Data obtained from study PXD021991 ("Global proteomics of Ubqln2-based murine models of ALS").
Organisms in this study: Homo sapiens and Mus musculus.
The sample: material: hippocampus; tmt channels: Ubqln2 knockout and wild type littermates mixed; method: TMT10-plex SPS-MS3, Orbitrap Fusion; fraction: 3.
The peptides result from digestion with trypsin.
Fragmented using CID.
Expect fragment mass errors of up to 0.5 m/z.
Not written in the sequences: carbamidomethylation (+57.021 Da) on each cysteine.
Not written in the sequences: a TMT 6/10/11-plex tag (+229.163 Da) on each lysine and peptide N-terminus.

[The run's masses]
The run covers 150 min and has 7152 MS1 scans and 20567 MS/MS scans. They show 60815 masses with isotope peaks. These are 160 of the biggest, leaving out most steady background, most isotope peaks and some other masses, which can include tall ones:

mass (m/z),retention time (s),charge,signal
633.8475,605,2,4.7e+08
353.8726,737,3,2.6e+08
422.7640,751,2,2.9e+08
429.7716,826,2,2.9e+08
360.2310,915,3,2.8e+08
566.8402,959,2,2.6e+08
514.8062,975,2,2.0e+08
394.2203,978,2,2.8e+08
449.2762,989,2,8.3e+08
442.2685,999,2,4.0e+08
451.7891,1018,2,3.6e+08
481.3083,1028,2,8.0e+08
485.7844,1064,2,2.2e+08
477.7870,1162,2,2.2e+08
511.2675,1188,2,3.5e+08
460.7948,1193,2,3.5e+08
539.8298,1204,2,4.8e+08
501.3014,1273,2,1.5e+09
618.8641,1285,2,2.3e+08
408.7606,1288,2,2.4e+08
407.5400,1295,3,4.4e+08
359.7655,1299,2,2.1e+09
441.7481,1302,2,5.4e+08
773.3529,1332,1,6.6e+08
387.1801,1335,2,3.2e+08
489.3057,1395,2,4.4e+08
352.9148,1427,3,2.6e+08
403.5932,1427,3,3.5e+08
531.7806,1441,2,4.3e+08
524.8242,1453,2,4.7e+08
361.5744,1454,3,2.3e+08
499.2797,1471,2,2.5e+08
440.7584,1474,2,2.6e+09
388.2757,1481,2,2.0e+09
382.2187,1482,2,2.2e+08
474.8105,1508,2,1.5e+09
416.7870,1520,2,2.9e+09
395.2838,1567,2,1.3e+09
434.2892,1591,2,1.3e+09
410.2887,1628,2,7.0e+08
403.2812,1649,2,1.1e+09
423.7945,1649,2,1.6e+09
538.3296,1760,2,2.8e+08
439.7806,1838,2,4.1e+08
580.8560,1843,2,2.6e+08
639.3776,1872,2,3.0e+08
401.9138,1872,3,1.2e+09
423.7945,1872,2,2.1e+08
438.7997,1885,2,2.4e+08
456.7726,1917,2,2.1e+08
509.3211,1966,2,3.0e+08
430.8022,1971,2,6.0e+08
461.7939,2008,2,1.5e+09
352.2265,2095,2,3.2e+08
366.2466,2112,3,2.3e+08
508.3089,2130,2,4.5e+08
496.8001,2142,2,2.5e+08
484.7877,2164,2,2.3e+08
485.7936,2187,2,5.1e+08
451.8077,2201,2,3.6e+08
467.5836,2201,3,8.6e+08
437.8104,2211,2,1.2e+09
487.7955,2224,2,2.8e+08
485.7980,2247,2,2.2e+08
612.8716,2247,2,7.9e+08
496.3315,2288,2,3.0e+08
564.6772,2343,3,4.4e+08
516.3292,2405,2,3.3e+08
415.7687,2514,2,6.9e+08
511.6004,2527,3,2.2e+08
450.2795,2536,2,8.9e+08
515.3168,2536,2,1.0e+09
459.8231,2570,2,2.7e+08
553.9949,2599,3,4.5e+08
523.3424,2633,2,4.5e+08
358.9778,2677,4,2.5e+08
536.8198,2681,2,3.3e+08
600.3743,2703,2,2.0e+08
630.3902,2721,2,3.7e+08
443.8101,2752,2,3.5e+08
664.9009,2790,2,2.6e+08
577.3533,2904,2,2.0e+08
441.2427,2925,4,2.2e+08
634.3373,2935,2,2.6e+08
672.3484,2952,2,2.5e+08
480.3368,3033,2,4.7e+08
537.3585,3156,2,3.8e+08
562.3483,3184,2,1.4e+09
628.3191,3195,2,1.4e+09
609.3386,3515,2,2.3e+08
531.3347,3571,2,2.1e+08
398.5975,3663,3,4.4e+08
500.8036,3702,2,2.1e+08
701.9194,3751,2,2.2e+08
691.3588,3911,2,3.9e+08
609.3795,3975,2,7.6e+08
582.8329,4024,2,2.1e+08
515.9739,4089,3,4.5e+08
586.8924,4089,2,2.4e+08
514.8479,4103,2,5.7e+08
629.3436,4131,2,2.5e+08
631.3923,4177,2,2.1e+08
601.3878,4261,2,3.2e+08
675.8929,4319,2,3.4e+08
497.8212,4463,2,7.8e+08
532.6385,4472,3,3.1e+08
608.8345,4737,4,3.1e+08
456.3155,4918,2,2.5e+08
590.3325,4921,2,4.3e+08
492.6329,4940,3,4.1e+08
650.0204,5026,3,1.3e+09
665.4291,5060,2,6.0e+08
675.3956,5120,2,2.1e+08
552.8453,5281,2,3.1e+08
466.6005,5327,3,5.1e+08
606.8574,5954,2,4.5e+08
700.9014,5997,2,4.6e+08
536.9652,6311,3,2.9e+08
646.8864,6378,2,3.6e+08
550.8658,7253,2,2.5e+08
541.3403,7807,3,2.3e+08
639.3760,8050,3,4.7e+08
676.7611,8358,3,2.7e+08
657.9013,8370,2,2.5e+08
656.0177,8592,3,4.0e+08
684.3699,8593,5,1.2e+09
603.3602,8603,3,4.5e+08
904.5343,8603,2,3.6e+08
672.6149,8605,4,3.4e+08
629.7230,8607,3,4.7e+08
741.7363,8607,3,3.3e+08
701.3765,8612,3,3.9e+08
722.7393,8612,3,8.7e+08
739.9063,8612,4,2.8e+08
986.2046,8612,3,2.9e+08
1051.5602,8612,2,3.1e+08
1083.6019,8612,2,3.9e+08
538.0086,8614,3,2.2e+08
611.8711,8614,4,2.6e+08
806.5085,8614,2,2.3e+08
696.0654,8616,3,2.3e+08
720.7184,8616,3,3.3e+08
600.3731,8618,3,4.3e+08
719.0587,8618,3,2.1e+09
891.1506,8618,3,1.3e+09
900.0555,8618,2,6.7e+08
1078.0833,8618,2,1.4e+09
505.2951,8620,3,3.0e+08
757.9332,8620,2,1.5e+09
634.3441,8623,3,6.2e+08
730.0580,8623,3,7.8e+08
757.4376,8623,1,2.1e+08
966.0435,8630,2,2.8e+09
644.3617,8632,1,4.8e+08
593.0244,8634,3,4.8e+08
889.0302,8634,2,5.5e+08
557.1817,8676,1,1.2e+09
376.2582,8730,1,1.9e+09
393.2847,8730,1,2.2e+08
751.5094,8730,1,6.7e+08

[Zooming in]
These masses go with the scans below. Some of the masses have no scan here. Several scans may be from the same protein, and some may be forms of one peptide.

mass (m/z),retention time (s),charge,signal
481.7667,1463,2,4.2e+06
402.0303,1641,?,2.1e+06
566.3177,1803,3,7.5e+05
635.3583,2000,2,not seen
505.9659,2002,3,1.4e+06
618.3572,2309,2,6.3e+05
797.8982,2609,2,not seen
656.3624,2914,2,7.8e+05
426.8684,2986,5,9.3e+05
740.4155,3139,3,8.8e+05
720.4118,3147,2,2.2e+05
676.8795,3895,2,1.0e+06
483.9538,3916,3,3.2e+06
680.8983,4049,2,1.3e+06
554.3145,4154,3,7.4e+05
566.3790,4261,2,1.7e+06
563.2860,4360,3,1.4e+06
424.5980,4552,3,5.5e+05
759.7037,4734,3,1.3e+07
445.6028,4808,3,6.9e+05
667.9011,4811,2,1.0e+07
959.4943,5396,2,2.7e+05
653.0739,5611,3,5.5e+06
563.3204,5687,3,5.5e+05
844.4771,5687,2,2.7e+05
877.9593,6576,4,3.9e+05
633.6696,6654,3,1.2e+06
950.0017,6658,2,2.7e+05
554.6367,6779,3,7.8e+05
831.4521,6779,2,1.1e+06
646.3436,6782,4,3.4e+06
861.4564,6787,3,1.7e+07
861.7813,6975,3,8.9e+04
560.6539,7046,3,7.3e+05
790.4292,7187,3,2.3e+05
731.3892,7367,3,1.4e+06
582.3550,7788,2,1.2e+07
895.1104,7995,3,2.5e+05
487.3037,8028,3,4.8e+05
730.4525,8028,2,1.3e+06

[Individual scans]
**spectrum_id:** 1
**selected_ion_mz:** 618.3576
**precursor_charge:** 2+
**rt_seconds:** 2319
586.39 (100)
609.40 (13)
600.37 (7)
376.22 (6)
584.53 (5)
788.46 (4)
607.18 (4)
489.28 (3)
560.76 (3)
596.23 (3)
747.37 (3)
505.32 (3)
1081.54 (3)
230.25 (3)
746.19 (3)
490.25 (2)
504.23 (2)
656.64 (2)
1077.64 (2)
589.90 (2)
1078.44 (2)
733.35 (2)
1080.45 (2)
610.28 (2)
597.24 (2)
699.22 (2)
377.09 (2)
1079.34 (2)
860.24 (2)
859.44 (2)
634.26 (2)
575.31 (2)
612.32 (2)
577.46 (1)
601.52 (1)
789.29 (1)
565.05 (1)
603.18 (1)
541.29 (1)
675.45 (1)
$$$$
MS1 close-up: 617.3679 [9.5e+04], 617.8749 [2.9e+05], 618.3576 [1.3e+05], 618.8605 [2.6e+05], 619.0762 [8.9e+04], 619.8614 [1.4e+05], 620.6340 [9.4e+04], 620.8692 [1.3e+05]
Annotation: no assignments
Possible peptides: unknown

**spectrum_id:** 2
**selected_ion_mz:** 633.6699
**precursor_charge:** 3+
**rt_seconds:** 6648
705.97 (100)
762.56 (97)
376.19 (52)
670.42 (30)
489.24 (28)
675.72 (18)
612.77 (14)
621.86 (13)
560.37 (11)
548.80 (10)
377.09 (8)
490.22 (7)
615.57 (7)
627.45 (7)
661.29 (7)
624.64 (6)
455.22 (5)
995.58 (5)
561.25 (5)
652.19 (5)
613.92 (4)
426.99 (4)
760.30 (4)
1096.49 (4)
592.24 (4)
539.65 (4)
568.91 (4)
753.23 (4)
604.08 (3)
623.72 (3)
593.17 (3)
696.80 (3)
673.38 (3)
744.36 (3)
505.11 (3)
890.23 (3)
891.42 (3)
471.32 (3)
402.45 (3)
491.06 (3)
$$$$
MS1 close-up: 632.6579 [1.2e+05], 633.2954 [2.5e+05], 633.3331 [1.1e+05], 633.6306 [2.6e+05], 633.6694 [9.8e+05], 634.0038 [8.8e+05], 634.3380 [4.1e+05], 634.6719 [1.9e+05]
Annotation:
y1+	376.19
y2+	489.24
y3+	560.37
b3+	652.19
b6+	995.58
b7+	1096.49
b7++	548.80
b8++	612.77
b9++	670.42
b10++	705.97
b11++	762.56
y2-H2O+	471.32
y1+ iso1	377.09
y2+ iso1	490.22
y3+ iso1	561.25
Possible peptides: {"VYCLDDTQDALK": "high"}
Source protein: Netrin receptor UNC5C (Unc5c, O08747)

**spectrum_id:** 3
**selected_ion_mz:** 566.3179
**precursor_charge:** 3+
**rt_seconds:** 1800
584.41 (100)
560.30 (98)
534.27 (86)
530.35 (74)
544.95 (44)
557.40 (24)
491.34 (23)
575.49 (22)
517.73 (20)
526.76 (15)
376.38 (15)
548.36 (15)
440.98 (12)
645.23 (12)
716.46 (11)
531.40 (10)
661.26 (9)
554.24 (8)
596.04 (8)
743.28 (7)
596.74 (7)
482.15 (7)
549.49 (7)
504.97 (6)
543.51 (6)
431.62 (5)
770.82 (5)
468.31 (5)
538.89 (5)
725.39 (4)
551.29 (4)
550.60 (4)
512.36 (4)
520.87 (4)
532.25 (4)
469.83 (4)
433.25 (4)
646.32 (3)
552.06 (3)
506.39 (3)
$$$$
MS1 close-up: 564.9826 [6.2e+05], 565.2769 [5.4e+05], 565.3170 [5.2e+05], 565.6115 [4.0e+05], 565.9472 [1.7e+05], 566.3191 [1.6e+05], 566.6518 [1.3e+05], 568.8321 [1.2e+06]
Annotation:
y1+	376.38
y2+	433.25
y3+	530.35
y4+	645.23
y5+	716.46
b5+	743.28
b6++	440.98
b7++	491.34
b8++	526.76
b9++	584.41
b5-H2O+	725.39
b8-H2O++	517.73
b9-H2O++	575.49
b11++ or y11-H2O++	661.26
p-H2O+++	560.30
y3+ iso1	531.40
y4+ iso1	646.32
Possible peptides: {"QINASHTADPGK": "high"}
Source protein: Tumor necrosis factor alpha-induced protein 3 (Tnfaip3, Q60769)

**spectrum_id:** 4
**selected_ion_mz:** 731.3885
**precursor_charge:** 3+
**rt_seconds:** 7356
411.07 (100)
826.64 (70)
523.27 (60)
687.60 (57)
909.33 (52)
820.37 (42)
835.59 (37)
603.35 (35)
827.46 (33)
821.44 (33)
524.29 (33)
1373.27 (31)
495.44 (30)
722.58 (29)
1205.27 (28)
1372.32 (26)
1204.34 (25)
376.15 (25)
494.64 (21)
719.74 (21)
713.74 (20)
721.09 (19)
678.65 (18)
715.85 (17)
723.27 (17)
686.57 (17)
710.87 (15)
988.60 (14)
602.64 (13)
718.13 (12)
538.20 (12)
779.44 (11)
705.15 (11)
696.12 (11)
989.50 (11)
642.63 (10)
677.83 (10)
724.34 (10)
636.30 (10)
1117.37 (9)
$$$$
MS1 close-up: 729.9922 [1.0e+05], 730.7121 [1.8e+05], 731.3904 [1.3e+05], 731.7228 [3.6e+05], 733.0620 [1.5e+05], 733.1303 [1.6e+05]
Annotation:
y1+	376.15
y2+	523.27
y3+	636.30
y4+	723.27
y5+	820.37
y5++	411.07
y7+	988.60
y7++	494.64
y8++	538.20
y11++	718.13
b8+	1117.37
b9+	1204.34
b9++	602.64
b11+	1372.32
b11++	686.57
b14++	835.59
b15++	909.33
b11-H2O++	677.83
b14-H2O++	826.64
y4+ iso1	724.34
y7+ iso1	989.50
Possible peptides: {"QLASEEDDSPAPSLFK": "high"}
Source protein: Conserved oligomeric Golgi complex subunit 1 (Cog1, Q9Z160)

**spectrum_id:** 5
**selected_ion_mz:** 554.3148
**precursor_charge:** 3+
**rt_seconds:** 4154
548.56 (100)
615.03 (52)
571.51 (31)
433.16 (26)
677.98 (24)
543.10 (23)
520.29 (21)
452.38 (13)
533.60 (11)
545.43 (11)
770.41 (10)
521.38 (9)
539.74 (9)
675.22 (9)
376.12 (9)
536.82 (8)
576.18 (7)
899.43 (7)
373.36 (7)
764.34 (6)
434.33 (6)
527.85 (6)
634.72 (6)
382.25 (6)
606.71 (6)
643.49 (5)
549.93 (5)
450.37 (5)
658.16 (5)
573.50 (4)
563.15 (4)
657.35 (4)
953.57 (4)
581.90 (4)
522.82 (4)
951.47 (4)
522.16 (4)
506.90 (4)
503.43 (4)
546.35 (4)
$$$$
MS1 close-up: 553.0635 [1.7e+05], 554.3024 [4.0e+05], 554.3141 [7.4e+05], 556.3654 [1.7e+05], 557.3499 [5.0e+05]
Annotation:
y1+	376.12
y2+	433.16
y3+	520.29
b4+	657.35
b5+	770.41
b6+	899.43
b6++	450.37
b8++	571.51
b9++	615.03
p-H2O+++	548.56
y2+ iso1	434.33
y3+ iso1	521.38
Possible peptides: {"LQADIENQSGK": "high"}
Source protein: Arrestin domain-containing protein 1 (Arrdc1, Q99KN1)

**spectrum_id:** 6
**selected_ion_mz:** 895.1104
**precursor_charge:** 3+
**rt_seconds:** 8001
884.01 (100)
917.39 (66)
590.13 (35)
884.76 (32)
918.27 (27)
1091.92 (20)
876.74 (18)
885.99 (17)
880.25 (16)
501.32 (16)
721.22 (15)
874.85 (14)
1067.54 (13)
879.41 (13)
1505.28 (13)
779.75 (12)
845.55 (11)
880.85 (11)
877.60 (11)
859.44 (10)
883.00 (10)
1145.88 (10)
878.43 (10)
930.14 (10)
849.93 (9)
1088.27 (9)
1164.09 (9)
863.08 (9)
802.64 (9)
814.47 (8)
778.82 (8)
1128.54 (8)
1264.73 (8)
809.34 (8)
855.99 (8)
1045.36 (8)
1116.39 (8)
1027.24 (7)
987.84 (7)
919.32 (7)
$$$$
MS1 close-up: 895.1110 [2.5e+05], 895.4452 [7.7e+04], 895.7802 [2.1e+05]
Annotation:
y9+	930.14
y11++	590.13
y13++	721.22
y14++	778.82
y16++	884.01
y20++	1091.92
b3+	501.32
b7+	917.39
b9+	1128.54
y16-H2O++	874.85
b7+ iso1	918.27
Possible peptides: {"VGDTSLDPNDFDFTVTGR(+14.02)GSPSR": "very low"}
Source protein: Methyl-CpG-binding protein 2 (Mecp2, Q9Z2D6), if the peptide is right

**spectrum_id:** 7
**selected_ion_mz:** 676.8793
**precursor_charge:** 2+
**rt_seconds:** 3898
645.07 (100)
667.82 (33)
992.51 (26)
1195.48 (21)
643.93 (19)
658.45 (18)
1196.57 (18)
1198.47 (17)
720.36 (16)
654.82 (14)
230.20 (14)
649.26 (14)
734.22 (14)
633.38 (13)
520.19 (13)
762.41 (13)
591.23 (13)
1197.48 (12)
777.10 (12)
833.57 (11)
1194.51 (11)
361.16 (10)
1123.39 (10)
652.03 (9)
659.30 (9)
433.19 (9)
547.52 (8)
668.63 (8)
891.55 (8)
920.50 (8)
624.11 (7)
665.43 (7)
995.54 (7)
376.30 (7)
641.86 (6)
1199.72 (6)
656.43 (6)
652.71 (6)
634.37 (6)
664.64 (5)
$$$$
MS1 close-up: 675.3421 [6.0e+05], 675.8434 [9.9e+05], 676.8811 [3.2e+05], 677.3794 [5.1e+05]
Annotation:
y1+	376.30
y2+	433.19
y3+	520.19
y4+	633.38
y5+	762.41
y6+	891.55
y7+	992.51
b1+	361.16
b3+	591.23
b4+	720.36
b6+	920.50
p-H2O++	667.82
y4+ iso1	634.37
Possible peptides: {"MTEELSGK": "high"}
Source protein: Trafficking kinesin-binding protein 2 (TRAK2, O60296, Homo sapiens)

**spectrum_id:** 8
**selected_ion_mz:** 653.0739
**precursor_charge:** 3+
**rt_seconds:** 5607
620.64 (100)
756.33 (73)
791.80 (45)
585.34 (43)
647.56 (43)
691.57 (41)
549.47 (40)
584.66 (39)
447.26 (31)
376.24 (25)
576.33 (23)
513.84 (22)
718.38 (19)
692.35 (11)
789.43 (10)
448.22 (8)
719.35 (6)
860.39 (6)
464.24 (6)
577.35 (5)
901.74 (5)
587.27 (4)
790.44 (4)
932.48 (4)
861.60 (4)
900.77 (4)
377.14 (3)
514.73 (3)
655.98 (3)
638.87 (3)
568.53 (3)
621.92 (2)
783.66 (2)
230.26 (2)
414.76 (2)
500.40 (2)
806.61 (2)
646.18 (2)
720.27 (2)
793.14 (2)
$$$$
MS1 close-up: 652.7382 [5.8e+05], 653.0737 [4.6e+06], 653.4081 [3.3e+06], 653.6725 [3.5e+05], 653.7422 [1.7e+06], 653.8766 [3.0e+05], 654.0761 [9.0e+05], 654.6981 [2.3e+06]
Annotation:
y1+	376.24
y2+	447.26
y3+	576.33
y5+	718.38
y6+	789.43
y7+	860.39
b1+	587.27
b4++	414.76
b5++	464.24
b6++	513.84
b7++	549.47
b8++	585.34
b9++	620.64
b10++	655.98
b11++	691.57
b12++	756.33
b13++	791.80
y1+ iso1	377.14
y2+ iso1	448.22
y3+ iso1	577.35
y5+ iso1	719.35
y6+ iso1	790.44
Possible peptides: {"KPGSVVAAAAAEAK": "high"}
Source protein: Methyl-CpG-binding protein 2 (Mecp2, Q9Z2D6)

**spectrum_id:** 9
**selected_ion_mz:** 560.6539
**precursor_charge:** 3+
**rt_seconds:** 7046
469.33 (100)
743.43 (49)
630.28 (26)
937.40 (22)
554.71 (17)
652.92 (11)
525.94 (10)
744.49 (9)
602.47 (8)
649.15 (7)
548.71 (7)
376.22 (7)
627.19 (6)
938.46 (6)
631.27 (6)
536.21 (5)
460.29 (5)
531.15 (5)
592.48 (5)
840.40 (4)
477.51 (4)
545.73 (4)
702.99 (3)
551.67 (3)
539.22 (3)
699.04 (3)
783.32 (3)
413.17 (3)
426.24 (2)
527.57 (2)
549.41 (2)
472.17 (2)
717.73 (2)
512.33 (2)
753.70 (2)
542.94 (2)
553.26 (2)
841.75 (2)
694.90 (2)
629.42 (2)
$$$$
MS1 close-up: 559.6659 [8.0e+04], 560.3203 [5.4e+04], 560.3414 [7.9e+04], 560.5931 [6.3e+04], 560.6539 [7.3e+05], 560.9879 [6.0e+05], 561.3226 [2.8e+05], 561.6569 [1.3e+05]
Annotation:
y3+	413.17
y5+	627.19
y7+	783.32
y9+	937.40
y9++	469.33
y10++	525.94
b3+	531.15
b4+	630.28
b5+	743.43
b12++	702.99
p-H2O+++	554.71
b4+ iso1	631.27
b5+ iso1	744.49
y9+ iso1	938.46
Possible peptides: {"GLMVLPGGVDVHTR": "high"}
Source protein: Dihydropyrimidinase-related protein 4 (Dpysl4, O35098)

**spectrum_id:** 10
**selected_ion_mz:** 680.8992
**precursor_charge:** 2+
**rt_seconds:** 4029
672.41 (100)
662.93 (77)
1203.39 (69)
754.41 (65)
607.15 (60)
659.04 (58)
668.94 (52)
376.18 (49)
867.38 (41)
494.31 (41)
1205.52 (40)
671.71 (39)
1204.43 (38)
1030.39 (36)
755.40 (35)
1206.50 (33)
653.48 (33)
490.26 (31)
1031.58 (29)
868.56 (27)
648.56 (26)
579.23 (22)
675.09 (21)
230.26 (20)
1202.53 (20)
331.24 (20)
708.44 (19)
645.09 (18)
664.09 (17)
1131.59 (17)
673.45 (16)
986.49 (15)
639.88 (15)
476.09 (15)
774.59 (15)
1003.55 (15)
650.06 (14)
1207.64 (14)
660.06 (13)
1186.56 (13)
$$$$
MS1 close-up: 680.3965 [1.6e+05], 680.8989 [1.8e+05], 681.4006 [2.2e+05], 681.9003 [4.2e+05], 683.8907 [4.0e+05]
Annotation:
y1+	376.18
y2+	490.26
y3+	653.48
y4+	754.41
y5+	867.38
y6+	1030.39
b1+	331.24
b2+	494.31
b3+	607.15
b4+	708.44
b2-H2O+	476.09
a3+	579.23
p-H2O++	671.71
y4+ iso1	755.40
y5+ iso1	868.56
y6+ iso1	1031.58
Possible peptides: {"TYITYNK": "high"}
Source protein: VPS10 domain-containing receptor SorCS3 (Sorcs3, Q8VI51)

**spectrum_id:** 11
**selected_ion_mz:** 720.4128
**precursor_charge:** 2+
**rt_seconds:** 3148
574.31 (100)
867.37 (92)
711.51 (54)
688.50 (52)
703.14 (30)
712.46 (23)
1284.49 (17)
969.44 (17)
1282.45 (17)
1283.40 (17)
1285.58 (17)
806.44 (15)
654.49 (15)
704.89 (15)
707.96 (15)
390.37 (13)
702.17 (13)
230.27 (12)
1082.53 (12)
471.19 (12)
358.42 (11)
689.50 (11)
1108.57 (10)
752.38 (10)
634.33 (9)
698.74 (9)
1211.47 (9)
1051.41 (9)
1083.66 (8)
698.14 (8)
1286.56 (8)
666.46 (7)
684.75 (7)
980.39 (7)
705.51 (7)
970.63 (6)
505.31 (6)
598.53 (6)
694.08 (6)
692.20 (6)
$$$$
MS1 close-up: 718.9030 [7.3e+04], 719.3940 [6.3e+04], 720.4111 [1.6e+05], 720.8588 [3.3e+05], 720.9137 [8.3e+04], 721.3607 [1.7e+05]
Annotation:
y2+	505.31
y4+	705.51
y6+	969.44
y7+	1082.53
b2+	471.19
y3+ or b3+	634.33
y5+ or b5+	806.44
p-H2O++	711.51
y6+ iso1	970.63
y7+ iso1	1083.66
Possible peptides: {"QIYTAEEK": "high"}
Source protein: Structural maintenance of chromosomes protein 5 (Smc5, Q8CG46)

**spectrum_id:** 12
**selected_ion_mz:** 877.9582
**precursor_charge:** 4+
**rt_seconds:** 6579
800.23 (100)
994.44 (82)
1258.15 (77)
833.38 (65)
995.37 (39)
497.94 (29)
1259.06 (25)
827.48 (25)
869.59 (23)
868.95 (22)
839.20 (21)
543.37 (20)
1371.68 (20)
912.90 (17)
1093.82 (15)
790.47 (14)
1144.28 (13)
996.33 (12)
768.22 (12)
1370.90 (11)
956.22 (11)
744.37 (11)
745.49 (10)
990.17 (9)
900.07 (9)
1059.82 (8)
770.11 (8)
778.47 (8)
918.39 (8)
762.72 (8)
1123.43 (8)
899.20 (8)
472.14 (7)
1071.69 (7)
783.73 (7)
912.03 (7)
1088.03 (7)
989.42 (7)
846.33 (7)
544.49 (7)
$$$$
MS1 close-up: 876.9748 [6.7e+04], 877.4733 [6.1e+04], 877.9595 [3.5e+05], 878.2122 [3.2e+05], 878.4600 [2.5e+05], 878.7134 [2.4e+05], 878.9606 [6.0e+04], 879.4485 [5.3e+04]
Annotation:
y5+	543.37
y7+	768.22
y9+	994.44
y9++	497.94
y10+	1123.43
y22+++	827.48
b9+	1144.28
b14++	912.90
b21++	1258.15
b23++	1371.68
y15++ or b11++	800.23
b15++ or y19++	956.22
y5+ iso1	544.49
y9+ iso1	995.37
Possible peptides: {"LGLTEQASDPKPGASTEGSTEPEPQPLTGR": "fairly high"}
Source protein: Telomeric repeat-binding factor 2-interacting protein 1 (Terf2ip, Q91VL8)

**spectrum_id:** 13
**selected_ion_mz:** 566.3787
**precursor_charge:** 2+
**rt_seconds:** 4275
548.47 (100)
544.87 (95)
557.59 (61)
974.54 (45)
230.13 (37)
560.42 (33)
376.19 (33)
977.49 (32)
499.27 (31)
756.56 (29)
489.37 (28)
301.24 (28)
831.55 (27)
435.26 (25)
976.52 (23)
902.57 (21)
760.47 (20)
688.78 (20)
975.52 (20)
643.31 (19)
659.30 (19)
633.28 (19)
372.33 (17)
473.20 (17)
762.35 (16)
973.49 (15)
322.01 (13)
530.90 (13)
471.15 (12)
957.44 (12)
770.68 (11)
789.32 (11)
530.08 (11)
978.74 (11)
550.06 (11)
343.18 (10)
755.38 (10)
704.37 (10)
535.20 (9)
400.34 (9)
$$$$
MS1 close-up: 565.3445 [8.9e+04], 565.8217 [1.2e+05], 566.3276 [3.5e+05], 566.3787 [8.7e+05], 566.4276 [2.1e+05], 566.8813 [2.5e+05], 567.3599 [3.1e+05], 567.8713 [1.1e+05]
Annotation:
y1+	376.19
y2+	489.37
y4+	659.30
y5+	760.47
y6+	831.55
b1+	301.24
b2+	372.33
b3+	473.20
b5+	643.31
b6+	756.56
p-H2O++	557.59
Possible peptides: {"AATGILK": "high"}
Source protein: DIS3-like exonuclease 2 (Dis3l2, Q8CI75)

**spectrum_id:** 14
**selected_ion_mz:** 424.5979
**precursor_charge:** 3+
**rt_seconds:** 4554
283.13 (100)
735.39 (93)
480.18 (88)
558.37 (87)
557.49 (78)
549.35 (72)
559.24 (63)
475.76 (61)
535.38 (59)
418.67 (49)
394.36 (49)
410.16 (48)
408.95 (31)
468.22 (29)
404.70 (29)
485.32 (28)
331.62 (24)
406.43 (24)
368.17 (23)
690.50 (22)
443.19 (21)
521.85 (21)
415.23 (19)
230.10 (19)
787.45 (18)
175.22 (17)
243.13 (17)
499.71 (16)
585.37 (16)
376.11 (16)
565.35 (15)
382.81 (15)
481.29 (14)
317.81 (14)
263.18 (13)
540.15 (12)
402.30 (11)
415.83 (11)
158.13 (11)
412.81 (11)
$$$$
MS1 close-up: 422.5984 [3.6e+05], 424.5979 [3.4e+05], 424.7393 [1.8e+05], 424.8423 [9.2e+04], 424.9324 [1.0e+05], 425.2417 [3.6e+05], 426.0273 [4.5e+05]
Annotation:
y1+	175.22
y3+	408.95
y4+	480.18
y6+	690.50
y7+	787.45
y7++	394.36
b2+	485.32
b2++	243.13
b7++	475.76
b8++	549.35
y1-NH3+	158.13
b2-NH3+	468.22
b3-NH3+	565.35
p-H2O+++	418.67
y4+ iso1	481.29
Possible peptides: {"VRPPLASFR": "high"}
Source protein: Chloride channel protein 2 (Clcn2, Q9R0A1)

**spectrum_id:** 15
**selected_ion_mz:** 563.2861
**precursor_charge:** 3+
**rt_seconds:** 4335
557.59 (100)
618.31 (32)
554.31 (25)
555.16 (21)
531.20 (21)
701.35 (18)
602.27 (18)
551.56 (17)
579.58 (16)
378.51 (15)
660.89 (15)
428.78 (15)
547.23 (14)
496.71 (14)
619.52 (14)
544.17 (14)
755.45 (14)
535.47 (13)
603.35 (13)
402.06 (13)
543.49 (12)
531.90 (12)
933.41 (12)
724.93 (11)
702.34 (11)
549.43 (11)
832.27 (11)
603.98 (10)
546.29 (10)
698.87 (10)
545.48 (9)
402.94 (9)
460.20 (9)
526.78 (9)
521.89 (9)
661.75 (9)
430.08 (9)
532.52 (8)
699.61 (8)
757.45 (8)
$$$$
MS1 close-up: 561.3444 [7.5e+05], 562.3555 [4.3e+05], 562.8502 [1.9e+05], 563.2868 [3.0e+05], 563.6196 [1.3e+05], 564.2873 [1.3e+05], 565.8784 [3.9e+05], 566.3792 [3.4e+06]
Annotation:
y4+	531.20
y5+	618.31
y6+	755.45
y6++	378.51
y7++	428.78
b3+	602.27
b4+	701.35
b6+	933.41
b11++	757.45
b7-H2O++	526.78
p-H2O+++	557.59
Possible peptides: {"NEEVMTHSGLWR": "high"}
Source protein: Voltage-dependent calcium channel gamma-3 subunit (Cacng3, Q9JJV5) (or a close relative)

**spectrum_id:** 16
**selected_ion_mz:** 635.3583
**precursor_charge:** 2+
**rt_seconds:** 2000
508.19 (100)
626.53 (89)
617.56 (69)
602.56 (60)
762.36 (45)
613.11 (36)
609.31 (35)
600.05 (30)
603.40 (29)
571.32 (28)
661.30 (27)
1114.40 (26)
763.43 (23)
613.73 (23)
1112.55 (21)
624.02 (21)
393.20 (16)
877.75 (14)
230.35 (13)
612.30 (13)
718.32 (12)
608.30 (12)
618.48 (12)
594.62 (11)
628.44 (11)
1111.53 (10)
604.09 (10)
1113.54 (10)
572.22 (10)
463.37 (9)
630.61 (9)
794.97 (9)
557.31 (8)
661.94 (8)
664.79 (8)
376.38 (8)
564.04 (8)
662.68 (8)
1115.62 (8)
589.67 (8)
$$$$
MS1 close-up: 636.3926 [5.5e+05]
Annotation:
y1+	376.38
y2+	463.37
y4+	661.30
y5+	762.36
b1+	393.20
b2+	508.19
b3+	609.31
p-H2O++	626.53
y5+ iso1	763.43
Possible peptides: {"YDTPTSK": "high"}
Source protein: Histone-lysine N-methyltransferase SETD2 (Setd2, E9Q5F9)

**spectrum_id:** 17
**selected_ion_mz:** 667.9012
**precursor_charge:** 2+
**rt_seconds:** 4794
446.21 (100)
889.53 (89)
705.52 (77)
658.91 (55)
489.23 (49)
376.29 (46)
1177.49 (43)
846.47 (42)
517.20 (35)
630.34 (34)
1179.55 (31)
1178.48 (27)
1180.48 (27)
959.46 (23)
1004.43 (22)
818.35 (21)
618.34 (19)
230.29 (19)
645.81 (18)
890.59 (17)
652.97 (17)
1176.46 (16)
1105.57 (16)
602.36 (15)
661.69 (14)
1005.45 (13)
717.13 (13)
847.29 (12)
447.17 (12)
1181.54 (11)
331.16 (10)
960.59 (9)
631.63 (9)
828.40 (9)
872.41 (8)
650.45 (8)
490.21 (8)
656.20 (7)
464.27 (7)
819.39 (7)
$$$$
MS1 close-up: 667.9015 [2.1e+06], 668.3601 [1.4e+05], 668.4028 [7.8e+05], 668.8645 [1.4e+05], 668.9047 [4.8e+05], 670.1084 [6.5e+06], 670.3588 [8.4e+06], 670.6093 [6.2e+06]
Annotation:
y1+	376.29
y3+	618.34
y4+	705.52
y6+	889.53
y7+	1004.43
b1+	331.16
b2+	446.21
b3+	517.20
b4+	630.34
b6+	846.47
b7+	959.46
y6-NH3+	872.41
b6-H2O+	828.40
a4+	602.36
a3+ or y2+	489.23
y5+ or a6+	818.35
p-H2O++	658.91
b2+ iso1	447.17
b6+ iso1	847.29
y6+ iso1	890.59
b7+ iso1	960.59
y7+ iso1	1005.45
Possible peptides: {"TN(+0.98)AISEIK": "high"}
Source protein: Drebrin-like protein (Dbnl, Q62418)

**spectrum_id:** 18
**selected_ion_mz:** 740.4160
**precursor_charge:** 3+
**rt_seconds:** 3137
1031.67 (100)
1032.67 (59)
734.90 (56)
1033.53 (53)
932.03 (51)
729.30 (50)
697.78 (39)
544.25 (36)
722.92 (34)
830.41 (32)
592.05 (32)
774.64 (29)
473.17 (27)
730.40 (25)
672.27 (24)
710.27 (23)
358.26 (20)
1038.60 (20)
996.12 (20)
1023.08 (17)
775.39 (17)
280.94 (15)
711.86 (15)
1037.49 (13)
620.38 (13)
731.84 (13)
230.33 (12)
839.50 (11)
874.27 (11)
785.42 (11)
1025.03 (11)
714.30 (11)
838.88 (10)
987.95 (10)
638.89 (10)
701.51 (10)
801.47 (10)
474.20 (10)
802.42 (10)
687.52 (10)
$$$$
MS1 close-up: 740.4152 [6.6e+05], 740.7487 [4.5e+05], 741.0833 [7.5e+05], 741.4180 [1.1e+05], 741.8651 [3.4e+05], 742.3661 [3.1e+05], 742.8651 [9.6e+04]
Annotation:
y2+	473.17
y4+	730.40
y5+	801.47
y9++	592.05
y10++	620.38
y12++	697.78
y14++	774.64
y15++	838.88
b1+	358.26
b3+	544.25
b4+	672.27
b5+	729.30
b9+	1037.49
b13++	710.27
b16++	874.27
y2+ iso1	474.20
Possible peptides: {"QGEQGPPGGPGNIATRPK": "high"}
Source protein: Muscular LMNA-interacting protein (Mlip, Q5FW52)

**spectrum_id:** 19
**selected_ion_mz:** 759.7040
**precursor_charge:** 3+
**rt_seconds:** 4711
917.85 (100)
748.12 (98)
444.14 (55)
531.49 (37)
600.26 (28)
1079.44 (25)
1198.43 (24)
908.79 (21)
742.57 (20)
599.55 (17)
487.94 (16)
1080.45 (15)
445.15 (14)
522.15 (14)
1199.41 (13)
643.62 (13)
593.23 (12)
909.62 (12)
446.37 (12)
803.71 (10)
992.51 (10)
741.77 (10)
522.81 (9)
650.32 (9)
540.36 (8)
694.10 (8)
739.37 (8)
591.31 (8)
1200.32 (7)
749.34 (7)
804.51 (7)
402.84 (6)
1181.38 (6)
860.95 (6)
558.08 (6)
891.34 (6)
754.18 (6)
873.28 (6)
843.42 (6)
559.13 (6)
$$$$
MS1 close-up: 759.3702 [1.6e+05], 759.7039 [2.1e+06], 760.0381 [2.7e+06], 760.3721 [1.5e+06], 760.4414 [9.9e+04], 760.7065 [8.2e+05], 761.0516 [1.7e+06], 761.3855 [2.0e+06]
Annotation:
y4+	444.14
y5+	558.08
y8+	873.28
y11+	1198.43
y11++	600.26
y12++	643.62
b3+	593.23
b4+	650.32
b6++	402.84
b7+	891.34
b8+	992.51
b9+	1079.44
b9++	540.36
b14++	803.71
b16++	917.85
y11-NH3+	1181.38
y13++ or b12-H2O++	694.10
y4+ iso1	445.15
b9+ iso1	1080.45
y11+ iso1	1199.41
Possible peptides: {"SYLGPGSTSPLDNSNNPN(+0.98)GR": "medium"}
Source protein: Sodium-dependent neutral amino acid transporter SLC6A17 (Slc6a17, Q8BJI1), if the peptide is right

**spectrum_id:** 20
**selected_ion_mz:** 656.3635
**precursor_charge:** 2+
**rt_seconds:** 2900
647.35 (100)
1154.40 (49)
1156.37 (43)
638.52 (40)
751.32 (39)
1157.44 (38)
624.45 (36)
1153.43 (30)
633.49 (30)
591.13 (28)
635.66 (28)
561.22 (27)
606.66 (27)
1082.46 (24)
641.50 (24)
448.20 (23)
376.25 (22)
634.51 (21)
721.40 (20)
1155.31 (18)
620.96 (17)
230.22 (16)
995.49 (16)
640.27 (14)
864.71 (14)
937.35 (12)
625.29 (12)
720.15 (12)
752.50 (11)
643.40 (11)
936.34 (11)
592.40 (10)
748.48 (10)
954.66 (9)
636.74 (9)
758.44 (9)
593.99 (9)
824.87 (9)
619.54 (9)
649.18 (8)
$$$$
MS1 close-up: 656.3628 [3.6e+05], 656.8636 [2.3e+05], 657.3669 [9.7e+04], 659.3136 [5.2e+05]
Annotation:
y1+	376.25
y3+	591.13
y4+	751.32
y6+	995.49
b2+	448.20
b3+	561.22
b4+	721.40
b6+	936.34
p-H2O++	647.35
y4+ iso1	752.50
Possible peptides: {"SMLCSQK": "high"}
Source protein: DNA repair protein RAD50 (Rad50, P70388)

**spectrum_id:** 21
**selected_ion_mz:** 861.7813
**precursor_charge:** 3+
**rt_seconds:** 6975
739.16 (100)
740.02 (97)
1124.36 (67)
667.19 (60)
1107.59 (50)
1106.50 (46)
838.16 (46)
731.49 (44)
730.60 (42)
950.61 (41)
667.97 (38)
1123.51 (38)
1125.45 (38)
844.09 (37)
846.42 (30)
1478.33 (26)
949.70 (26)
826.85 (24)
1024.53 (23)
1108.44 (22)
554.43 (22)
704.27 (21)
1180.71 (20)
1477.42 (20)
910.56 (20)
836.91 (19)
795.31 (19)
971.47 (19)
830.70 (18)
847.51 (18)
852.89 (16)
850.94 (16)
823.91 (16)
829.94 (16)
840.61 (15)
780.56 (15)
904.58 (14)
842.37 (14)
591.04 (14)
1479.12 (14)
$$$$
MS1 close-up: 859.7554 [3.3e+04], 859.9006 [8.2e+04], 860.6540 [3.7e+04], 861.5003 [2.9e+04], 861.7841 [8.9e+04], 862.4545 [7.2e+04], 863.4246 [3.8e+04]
Annotation:
y8+	1107.59
y8++	554.43
y13++	780.56
y14++	838.16
b7+	1024.53
b8+	1123.51
b9+	1180.71
b9++	591.04
b12++	739.16
b14++	836.91
b8-NH3+	1106.50
b17-H2O++	949.70
y8+ iso1	1108.44
Possible peptides: {"ESTSFQDVGPQAPVGSVYQ(+0.98)K": "very low", "ESTSFQDVGPQ(+0.98)APVGSVYQK": "very low"}
The doubt is over which residue is modified.
Source protein: Drebrin-like protein (Dbnl, Q62418), if the peptide is right

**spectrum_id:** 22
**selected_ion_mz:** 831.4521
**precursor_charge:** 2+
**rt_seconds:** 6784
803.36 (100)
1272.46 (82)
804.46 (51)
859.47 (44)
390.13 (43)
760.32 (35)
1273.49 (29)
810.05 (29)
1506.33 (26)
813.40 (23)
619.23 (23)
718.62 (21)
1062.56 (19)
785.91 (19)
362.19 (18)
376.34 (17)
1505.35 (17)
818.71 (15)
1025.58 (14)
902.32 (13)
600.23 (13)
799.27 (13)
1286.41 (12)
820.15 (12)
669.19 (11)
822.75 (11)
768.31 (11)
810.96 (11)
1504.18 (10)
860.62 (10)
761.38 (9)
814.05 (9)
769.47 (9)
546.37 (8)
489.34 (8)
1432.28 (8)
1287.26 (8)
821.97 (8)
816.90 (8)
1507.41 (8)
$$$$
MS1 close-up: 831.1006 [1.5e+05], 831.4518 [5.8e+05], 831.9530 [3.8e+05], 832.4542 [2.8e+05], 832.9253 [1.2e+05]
Annotation:
y1+	376.34
y2+	489.34
y3+	546.37
y5+	803.36
y6+	902.32
y7+	1062.56
y9+	1272.46
b1+	390.13
b3+	600.23
b4+	760.32
b5+	859.47
b9+	1286.41
a1+	362.19
b4+ iso1	761.38
y5+ iso1	804.46
b5+ iso1	860.62
y9+ iso1	1273.49
b9+ iso1	1287.26
Possible peptides: {"CPICVPCGLK": "high"}
Source protein: Exportin-5 (Xpo5, Q924C1)

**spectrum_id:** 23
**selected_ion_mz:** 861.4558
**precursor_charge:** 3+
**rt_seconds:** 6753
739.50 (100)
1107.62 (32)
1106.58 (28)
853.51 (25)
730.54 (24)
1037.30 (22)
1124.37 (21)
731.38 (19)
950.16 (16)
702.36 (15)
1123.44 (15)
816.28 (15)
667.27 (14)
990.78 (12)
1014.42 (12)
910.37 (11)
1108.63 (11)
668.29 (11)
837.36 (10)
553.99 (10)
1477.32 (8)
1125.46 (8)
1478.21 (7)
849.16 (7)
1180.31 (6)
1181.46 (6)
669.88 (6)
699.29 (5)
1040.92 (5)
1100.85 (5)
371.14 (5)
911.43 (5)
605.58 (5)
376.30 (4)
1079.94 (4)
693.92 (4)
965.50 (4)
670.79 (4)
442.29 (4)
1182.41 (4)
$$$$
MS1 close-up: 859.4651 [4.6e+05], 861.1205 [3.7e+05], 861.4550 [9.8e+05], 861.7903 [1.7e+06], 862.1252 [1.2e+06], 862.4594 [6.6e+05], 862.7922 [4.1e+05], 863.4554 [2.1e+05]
Annotation:
y1+	376.30
y3+	667.27
y5+	853.51
y6+	910.37
y8+	1106.58
y8++	553.99
y11++	702.36
y12++	730.54
b8+	1123.44
y14++ or b14++	837.36
y6+ iso1	911.43
Possible peptides: {"ESTSFQDVGPQAPVGSVYQK": "fairly high"}
Source protein: Drebrin-like protein (Dbnl, Q62418)

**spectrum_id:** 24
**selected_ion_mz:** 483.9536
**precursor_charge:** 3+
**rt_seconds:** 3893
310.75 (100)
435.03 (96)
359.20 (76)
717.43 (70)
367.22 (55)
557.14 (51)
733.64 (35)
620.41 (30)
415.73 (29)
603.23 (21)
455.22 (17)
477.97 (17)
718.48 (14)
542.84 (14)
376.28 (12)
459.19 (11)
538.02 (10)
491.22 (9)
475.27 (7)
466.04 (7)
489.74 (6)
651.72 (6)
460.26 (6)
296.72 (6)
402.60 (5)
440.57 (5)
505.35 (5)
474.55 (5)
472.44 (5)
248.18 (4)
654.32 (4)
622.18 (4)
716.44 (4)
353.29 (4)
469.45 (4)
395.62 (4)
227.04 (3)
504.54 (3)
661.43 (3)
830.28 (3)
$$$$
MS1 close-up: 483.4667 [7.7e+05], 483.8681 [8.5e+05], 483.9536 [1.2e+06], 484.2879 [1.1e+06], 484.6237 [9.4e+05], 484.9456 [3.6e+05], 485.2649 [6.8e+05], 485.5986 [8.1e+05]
Annotation:
y1+	376.28
y2+	491.22
y4+	717.43
y4++	359.20
b4++	310.75
b5++	367.22
b8++	538.02
y6-H2O++	475.27
y5++ or b6++	415.73
y3+ or b4+	620.41
p-H2O+++	477.97
y4+ iso1	718.48
Possible peptides: {"GPVHLPEDK": "medium"}
Source protein: Pleckstrin homology domain containing, family A member 5 (Plekha5, E9Q6H8), if the peptide is right

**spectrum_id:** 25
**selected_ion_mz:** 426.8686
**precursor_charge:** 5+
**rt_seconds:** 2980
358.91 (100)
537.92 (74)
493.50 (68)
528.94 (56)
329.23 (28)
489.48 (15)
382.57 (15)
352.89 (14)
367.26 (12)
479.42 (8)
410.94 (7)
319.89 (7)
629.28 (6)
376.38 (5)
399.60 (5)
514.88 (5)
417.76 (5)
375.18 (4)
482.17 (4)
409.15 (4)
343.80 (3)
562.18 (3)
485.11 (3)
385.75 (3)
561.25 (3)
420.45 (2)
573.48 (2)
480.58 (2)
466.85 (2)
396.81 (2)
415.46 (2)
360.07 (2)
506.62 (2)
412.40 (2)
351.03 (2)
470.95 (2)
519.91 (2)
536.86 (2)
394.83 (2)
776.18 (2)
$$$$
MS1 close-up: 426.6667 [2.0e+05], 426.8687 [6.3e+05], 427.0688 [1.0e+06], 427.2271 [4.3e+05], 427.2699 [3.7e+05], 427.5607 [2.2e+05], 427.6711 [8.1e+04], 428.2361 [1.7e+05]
Annotation:
y1+	376.38
y2++	367.26
y4++	489.48
y5++	537.92
y6++	573.48
y6+++	382.57
b6++	493.50
b6+++	329.23
b7++	528.94
b7+++	352.89
Possible peptides: {"RHLLVHAPEDKK": "high"}
Source protein: ATP-citrate synthase (Acly, Q91V92)

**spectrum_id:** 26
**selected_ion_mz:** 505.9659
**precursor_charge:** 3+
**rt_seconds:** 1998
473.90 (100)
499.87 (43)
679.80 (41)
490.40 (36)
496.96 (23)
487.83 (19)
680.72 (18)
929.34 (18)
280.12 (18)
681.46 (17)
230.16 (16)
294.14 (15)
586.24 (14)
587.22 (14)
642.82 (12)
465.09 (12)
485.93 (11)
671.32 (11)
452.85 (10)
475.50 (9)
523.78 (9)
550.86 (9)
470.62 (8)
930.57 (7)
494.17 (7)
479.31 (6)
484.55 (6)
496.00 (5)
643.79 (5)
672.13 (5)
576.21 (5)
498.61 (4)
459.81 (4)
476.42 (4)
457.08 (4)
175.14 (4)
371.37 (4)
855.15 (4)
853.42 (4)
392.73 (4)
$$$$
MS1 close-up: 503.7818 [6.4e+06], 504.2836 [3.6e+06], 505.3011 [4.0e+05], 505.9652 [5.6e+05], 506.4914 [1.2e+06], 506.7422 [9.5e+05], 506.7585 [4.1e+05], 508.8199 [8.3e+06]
Annotation:
y1+	175.14
y5+	576.21
y9+	929.34
y9++	465.09
b1++	294.14
b3++	371.37
b5++	470.62
b6++	550.86
b7++	586.24
b8++	642.82
b9++	671.32
p-H2O+++	499.87
Possible peptides: {"KPGAQCALGR": "high"}
Source protein: VPS10 domain-containing receptor SorCS3 (Sorcs3, Q8VI51)

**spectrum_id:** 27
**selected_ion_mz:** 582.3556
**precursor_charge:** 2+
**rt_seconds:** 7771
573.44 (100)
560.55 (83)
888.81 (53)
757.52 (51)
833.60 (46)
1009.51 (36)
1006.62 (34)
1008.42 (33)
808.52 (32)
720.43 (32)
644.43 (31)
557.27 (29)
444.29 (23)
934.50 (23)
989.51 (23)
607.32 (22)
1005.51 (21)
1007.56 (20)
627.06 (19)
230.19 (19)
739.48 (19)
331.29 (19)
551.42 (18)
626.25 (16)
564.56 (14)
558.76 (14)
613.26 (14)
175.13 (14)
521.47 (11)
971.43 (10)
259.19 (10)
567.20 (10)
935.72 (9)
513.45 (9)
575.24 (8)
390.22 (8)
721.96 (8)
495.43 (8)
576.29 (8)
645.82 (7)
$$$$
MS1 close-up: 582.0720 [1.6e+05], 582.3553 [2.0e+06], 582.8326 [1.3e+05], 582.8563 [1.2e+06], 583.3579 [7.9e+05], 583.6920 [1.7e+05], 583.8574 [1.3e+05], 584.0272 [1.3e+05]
Annotation:
y1+	175.13
y5+	607.32
y6+	720.43
y7+	833.60
b1+	331.29
b2+	444.29
b3+	557.27
b4+	644.43
b5+	757.52
b7+	989.51
y2-NH3+	259.19
y3-NH3+	390.22
b5-H2O+	739.48
p-H2O++	573.44
Possible peptides: {"TILSLMTR": "high"}
Source protein: ATP-citrate synthase (Acly, Q91V92)

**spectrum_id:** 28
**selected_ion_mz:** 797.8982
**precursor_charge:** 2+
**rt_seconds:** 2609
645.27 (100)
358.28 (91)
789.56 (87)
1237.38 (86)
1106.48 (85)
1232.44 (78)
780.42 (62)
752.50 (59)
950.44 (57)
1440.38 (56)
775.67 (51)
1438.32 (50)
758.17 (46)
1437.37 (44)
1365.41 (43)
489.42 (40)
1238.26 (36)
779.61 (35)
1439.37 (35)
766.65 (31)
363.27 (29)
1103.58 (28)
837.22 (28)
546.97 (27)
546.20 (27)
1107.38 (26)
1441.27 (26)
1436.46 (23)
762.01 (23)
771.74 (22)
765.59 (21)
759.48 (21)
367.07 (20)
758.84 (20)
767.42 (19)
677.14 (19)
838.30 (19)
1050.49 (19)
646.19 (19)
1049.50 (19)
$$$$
Annotation:
y3+	363.27
y6+	677.14
y7+	837.22
y8+	950.44
y9+	1049.50
y10+	1106.48
y11+	1237.38
b1+	358.28
b2+	489.42
b3+	546.20
b4+	645.27
b5+	758.17
b8+	1103.58
b9+	1232.44
b4+ iso1	646.19
y7+ iso1	838.30
y10+ iso1	1107.38
y11+ iso1	1238.26
Possible peptides: {"QMGVICGQESTR": "high"}
Source protein: TGF-beta-activated kinase 1 and MAP3K7-binding protein 1 (Tab1, Q8CF89)

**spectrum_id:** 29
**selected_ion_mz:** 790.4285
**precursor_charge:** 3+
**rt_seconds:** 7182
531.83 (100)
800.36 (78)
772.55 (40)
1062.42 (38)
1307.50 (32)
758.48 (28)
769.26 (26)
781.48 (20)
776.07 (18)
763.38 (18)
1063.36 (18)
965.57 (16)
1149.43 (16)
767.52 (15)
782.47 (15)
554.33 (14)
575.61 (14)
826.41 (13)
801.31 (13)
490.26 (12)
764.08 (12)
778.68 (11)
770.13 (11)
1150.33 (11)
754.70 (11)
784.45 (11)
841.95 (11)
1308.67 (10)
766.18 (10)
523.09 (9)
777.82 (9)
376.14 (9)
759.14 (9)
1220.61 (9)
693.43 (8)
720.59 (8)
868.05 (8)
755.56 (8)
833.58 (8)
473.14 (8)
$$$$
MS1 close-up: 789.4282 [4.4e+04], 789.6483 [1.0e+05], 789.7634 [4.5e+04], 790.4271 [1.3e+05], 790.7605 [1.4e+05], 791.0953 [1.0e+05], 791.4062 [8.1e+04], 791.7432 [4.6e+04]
Annotation:
y7+	781.48
y9+	965.57
y10+	1062.42
y10++	531.83
y11+	1149.43
y11++	575.61
y16++	841.95
b5+	800.36
b9+	1220.61
b10+	1307.50
y7-H2O+	763.38
p-H2O+++	784.45
b5+ iso1	801.31
y10+ iso1	1063.36
y11+ iso1	1150.33
b10+ iso1	1308.67
Possible peptides: {"AEEQLPPLLSPPSPSTPHSR": "fairly high"}
Source protein: Myosin phosphatase Rho-interacting protein (Mprip, Q5SWZ5)

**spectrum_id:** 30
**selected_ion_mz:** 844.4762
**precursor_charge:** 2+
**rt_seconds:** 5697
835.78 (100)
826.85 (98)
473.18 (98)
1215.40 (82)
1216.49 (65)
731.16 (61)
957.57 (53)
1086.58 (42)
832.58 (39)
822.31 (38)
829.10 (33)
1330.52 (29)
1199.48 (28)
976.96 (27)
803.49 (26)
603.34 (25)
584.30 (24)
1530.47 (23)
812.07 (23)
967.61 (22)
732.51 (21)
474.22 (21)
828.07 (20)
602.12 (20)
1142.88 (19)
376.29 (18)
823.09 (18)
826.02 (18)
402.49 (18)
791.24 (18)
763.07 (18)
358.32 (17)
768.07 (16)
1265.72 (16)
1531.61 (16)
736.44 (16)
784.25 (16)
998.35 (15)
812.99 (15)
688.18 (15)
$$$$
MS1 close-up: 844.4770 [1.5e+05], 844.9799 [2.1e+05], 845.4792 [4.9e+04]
Annotation:
y1+	376.29
y2+	473.18
y3+	602.12
y6+	957.57
y9+	1199.48
y10+	1330.52
b4+	603.34
b8+	1086.58
b9+	1215.40
y3-H2O+	584.30
y4+ or b5+	731.16
p-H2O++	835.78
y2+ iso1	474.22
b9+ iso1	1216.49
Possible peptides: {"QMGGQLLEEPK": "high"}
Source protein: Netrin receptor UNC5C (Unc5c, O08747)

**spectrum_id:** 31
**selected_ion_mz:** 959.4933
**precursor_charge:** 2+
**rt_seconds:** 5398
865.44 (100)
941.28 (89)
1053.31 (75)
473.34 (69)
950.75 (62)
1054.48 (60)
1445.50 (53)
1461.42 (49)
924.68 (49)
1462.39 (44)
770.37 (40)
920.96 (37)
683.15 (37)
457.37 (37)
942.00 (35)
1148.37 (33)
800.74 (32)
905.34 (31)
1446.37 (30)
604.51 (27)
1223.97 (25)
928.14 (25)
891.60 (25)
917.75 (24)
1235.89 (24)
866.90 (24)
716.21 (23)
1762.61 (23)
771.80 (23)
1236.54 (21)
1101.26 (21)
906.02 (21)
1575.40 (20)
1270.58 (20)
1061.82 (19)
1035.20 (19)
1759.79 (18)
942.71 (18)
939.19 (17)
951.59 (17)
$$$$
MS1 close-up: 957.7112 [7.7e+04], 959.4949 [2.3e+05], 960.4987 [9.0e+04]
Annotation:
y2+	473.34
y3+	604.51
y5+	865.44
y8+	1148.37
y11+	1461.42
y12+	1575.40
b2+	457.37
b5+	770.37
b8+	1053.31
b11+	1445.50
b4+ or y10++	683.15
p-H2O++	950.75
b8+ iso1	1054.48
b11+ iso1	1446.37
y11+ iso1	1462.39
Possible peptides: {"INPESPADTCMPK": "high"}
Source protein: Tyrosine-protein phosphatase non-receptor type 3 (Ptpn3, A2ALK8)

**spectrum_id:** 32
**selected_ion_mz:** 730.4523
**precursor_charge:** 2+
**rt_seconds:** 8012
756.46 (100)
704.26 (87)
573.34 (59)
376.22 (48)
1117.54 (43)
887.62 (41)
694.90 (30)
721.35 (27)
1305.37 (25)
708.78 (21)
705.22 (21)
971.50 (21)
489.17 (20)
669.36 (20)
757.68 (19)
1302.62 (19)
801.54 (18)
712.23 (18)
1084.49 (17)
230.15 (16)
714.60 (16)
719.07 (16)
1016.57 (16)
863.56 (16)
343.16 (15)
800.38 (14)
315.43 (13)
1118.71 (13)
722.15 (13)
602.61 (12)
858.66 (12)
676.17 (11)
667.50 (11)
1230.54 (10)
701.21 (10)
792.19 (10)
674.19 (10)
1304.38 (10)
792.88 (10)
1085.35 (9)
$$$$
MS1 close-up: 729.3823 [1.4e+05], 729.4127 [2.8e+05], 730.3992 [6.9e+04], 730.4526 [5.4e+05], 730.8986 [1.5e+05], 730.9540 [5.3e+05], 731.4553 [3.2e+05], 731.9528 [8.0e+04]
Annotation:
y1+	376.22
y2+	489.17
y3+	602.61
y5+	756.46
y6+	887.62
y7+	1016.57
y8+	1117.54
b1+	343.16
b3+	573.34
b4+	704.26
b5+	801.54
b7+	971.50
b8+	1084.49
p-H2O++	721.35
b4+ iso1	705.22
b8+ iso1	1085.35
y8+ iso1	1118.71
Possible peptides: {"ITEMPGIIK": "high"}
Source protein: DnaJ heat shock protein family (Hsp40) member C13 (Dnajc13, D4AFX7)

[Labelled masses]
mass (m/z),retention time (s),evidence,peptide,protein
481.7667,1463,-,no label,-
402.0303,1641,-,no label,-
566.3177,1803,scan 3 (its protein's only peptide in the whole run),QINASHTADPGK,Tnfaip3 (rests on one peptide)
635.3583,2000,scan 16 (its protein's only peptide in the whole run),YDTPTSK,Setd2 (rests on one peptide)
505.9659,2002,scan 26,KPGAQCALGR,Sorcs3
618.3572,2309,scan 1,no label,-
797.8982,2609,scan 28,QMGVICGQESTR,Tab1
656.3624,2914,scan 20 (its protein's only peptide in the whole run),SMLCSQK,Rad50 (rests on one peptide)
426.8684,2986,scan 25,RHLLVHAPEDKK,Acly
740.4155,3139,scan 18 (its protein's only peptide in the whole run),QGEQGPPGGPGNIATRPK,Mlip (rests on one peptide)
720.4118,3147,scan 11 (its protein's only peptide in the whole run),QIYTAEEK,Smc5 (rests on one peptide)
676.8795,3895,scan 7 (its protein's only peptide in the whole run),MTEELSGK,TRAK2 (rests on one peptide)
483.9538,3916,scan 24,GPVHLPEDK (uncertain),"Plekha5, if the peptide is right"
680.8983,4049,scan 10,TYITYNK,Sorcs3
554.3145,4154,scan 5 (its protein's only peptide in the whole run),LQADIENQSGK,Arrdc1 (rests on one peptide)
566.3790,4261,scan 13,AATGILK,Dis3l2
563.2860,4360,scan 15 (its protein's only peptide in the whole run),NEEVMTHSGLWR,Cacng3 (or a close relative) (rests on one peptide)
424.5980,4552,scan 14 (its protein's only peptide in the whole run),VRPPLASFR,Clcn2 (rests on one peptide)
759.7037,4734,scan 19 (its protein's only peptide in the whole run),SYLGPGSTSPLDNSNNPN(+0.98)GR (uncertain),"Slc6a17, if the peptide is right (rests on one peptide)"
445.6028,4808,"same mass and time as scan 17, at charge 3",TN(+0.98)AISEIK,Dbnl
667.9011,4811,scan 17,TN(+0.98)AISEIK,Dbnl
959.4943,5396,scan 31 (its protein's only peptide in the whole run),INPESPADTCMPK,Ptpn3 (rests on one peptide)
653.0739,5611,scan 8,KPGSVVAAAAAEAK,Mecp2
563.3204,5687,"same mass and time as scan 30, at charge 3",QMGGQLLEEPK,Unc5c
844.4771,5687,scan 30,QMGGQLLEEPK,Unc5c
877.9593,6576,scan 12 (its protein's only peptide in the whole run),LGLTEQASDPKPGASTEGSTEPEPQPLTGR,Terf2ip (rests on one peptide)
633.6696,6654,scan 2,VYCLDDTQDALK,Unc5c
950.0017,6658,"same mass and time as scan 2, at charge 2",VYCLDDTQDALK,Unc5c
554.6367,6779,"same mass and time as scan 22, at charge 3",CPICVPCGLK,Xpo5
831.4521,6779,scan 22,CPICVPCGLK,Xpo5
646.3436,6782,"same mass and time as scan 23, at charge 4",ESTSFQDVGPQAPVGSVYQK,Dbnl
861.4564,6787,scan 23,ESTSFQDVGPQAPVGSVYQK,Dbnl
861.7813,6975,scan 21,ESTSFQDVGPQAPVGSVYQ(+0.98)K (only a guess),"Dbnl, if the peptide is right"
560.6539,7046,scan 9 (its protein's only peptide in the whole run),GLMVLPGGVDVHTR,Dpysl4 (rests on one peptide)
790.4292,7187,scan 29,AEEQLPPLLSPPSPSTPHSR,Mprip
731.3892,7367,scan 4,QLASEEDDSPAPSLFK,Cog1
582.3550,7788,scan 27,TILSLMTR,Acly
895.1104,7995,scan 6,VGDTSLDPNDFDFTVTGR(+14.02)GSPSR (only a guess),"Mecp2, if the peptide is right"
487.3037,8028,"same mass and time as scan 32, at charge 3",ITEMPGIIK,Dnajc13
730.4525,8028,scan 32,ITEMPGIIK,Dnajc13

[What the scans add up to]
- Scans 2 and 30: 2 peptides of Netrin receptor UNC5C (Unc5c, O08747). These scans cover residues 701-712 and 720-730 of its 931 residues.
- Scans 10 and 26: 2 peptides of VPS10 domain-containing receptor SorCS3 (Sorcs3, Q8VI51). These scans cover residues 511-517 and 722-731 of its 1219 residues.
- Scans 17 and 23: 2 peptides of Drebrin-like protein (Dbnl, Q62418). These scans cover residues 145-172 of its 436 residues. Scan 21 may belong here too.
- Scans 25 and 27: 2 peptides of ATP-citrate synthase (Acly, Q91V92). These scans cover residues 167-178 and 322-329 of its 1091 residues.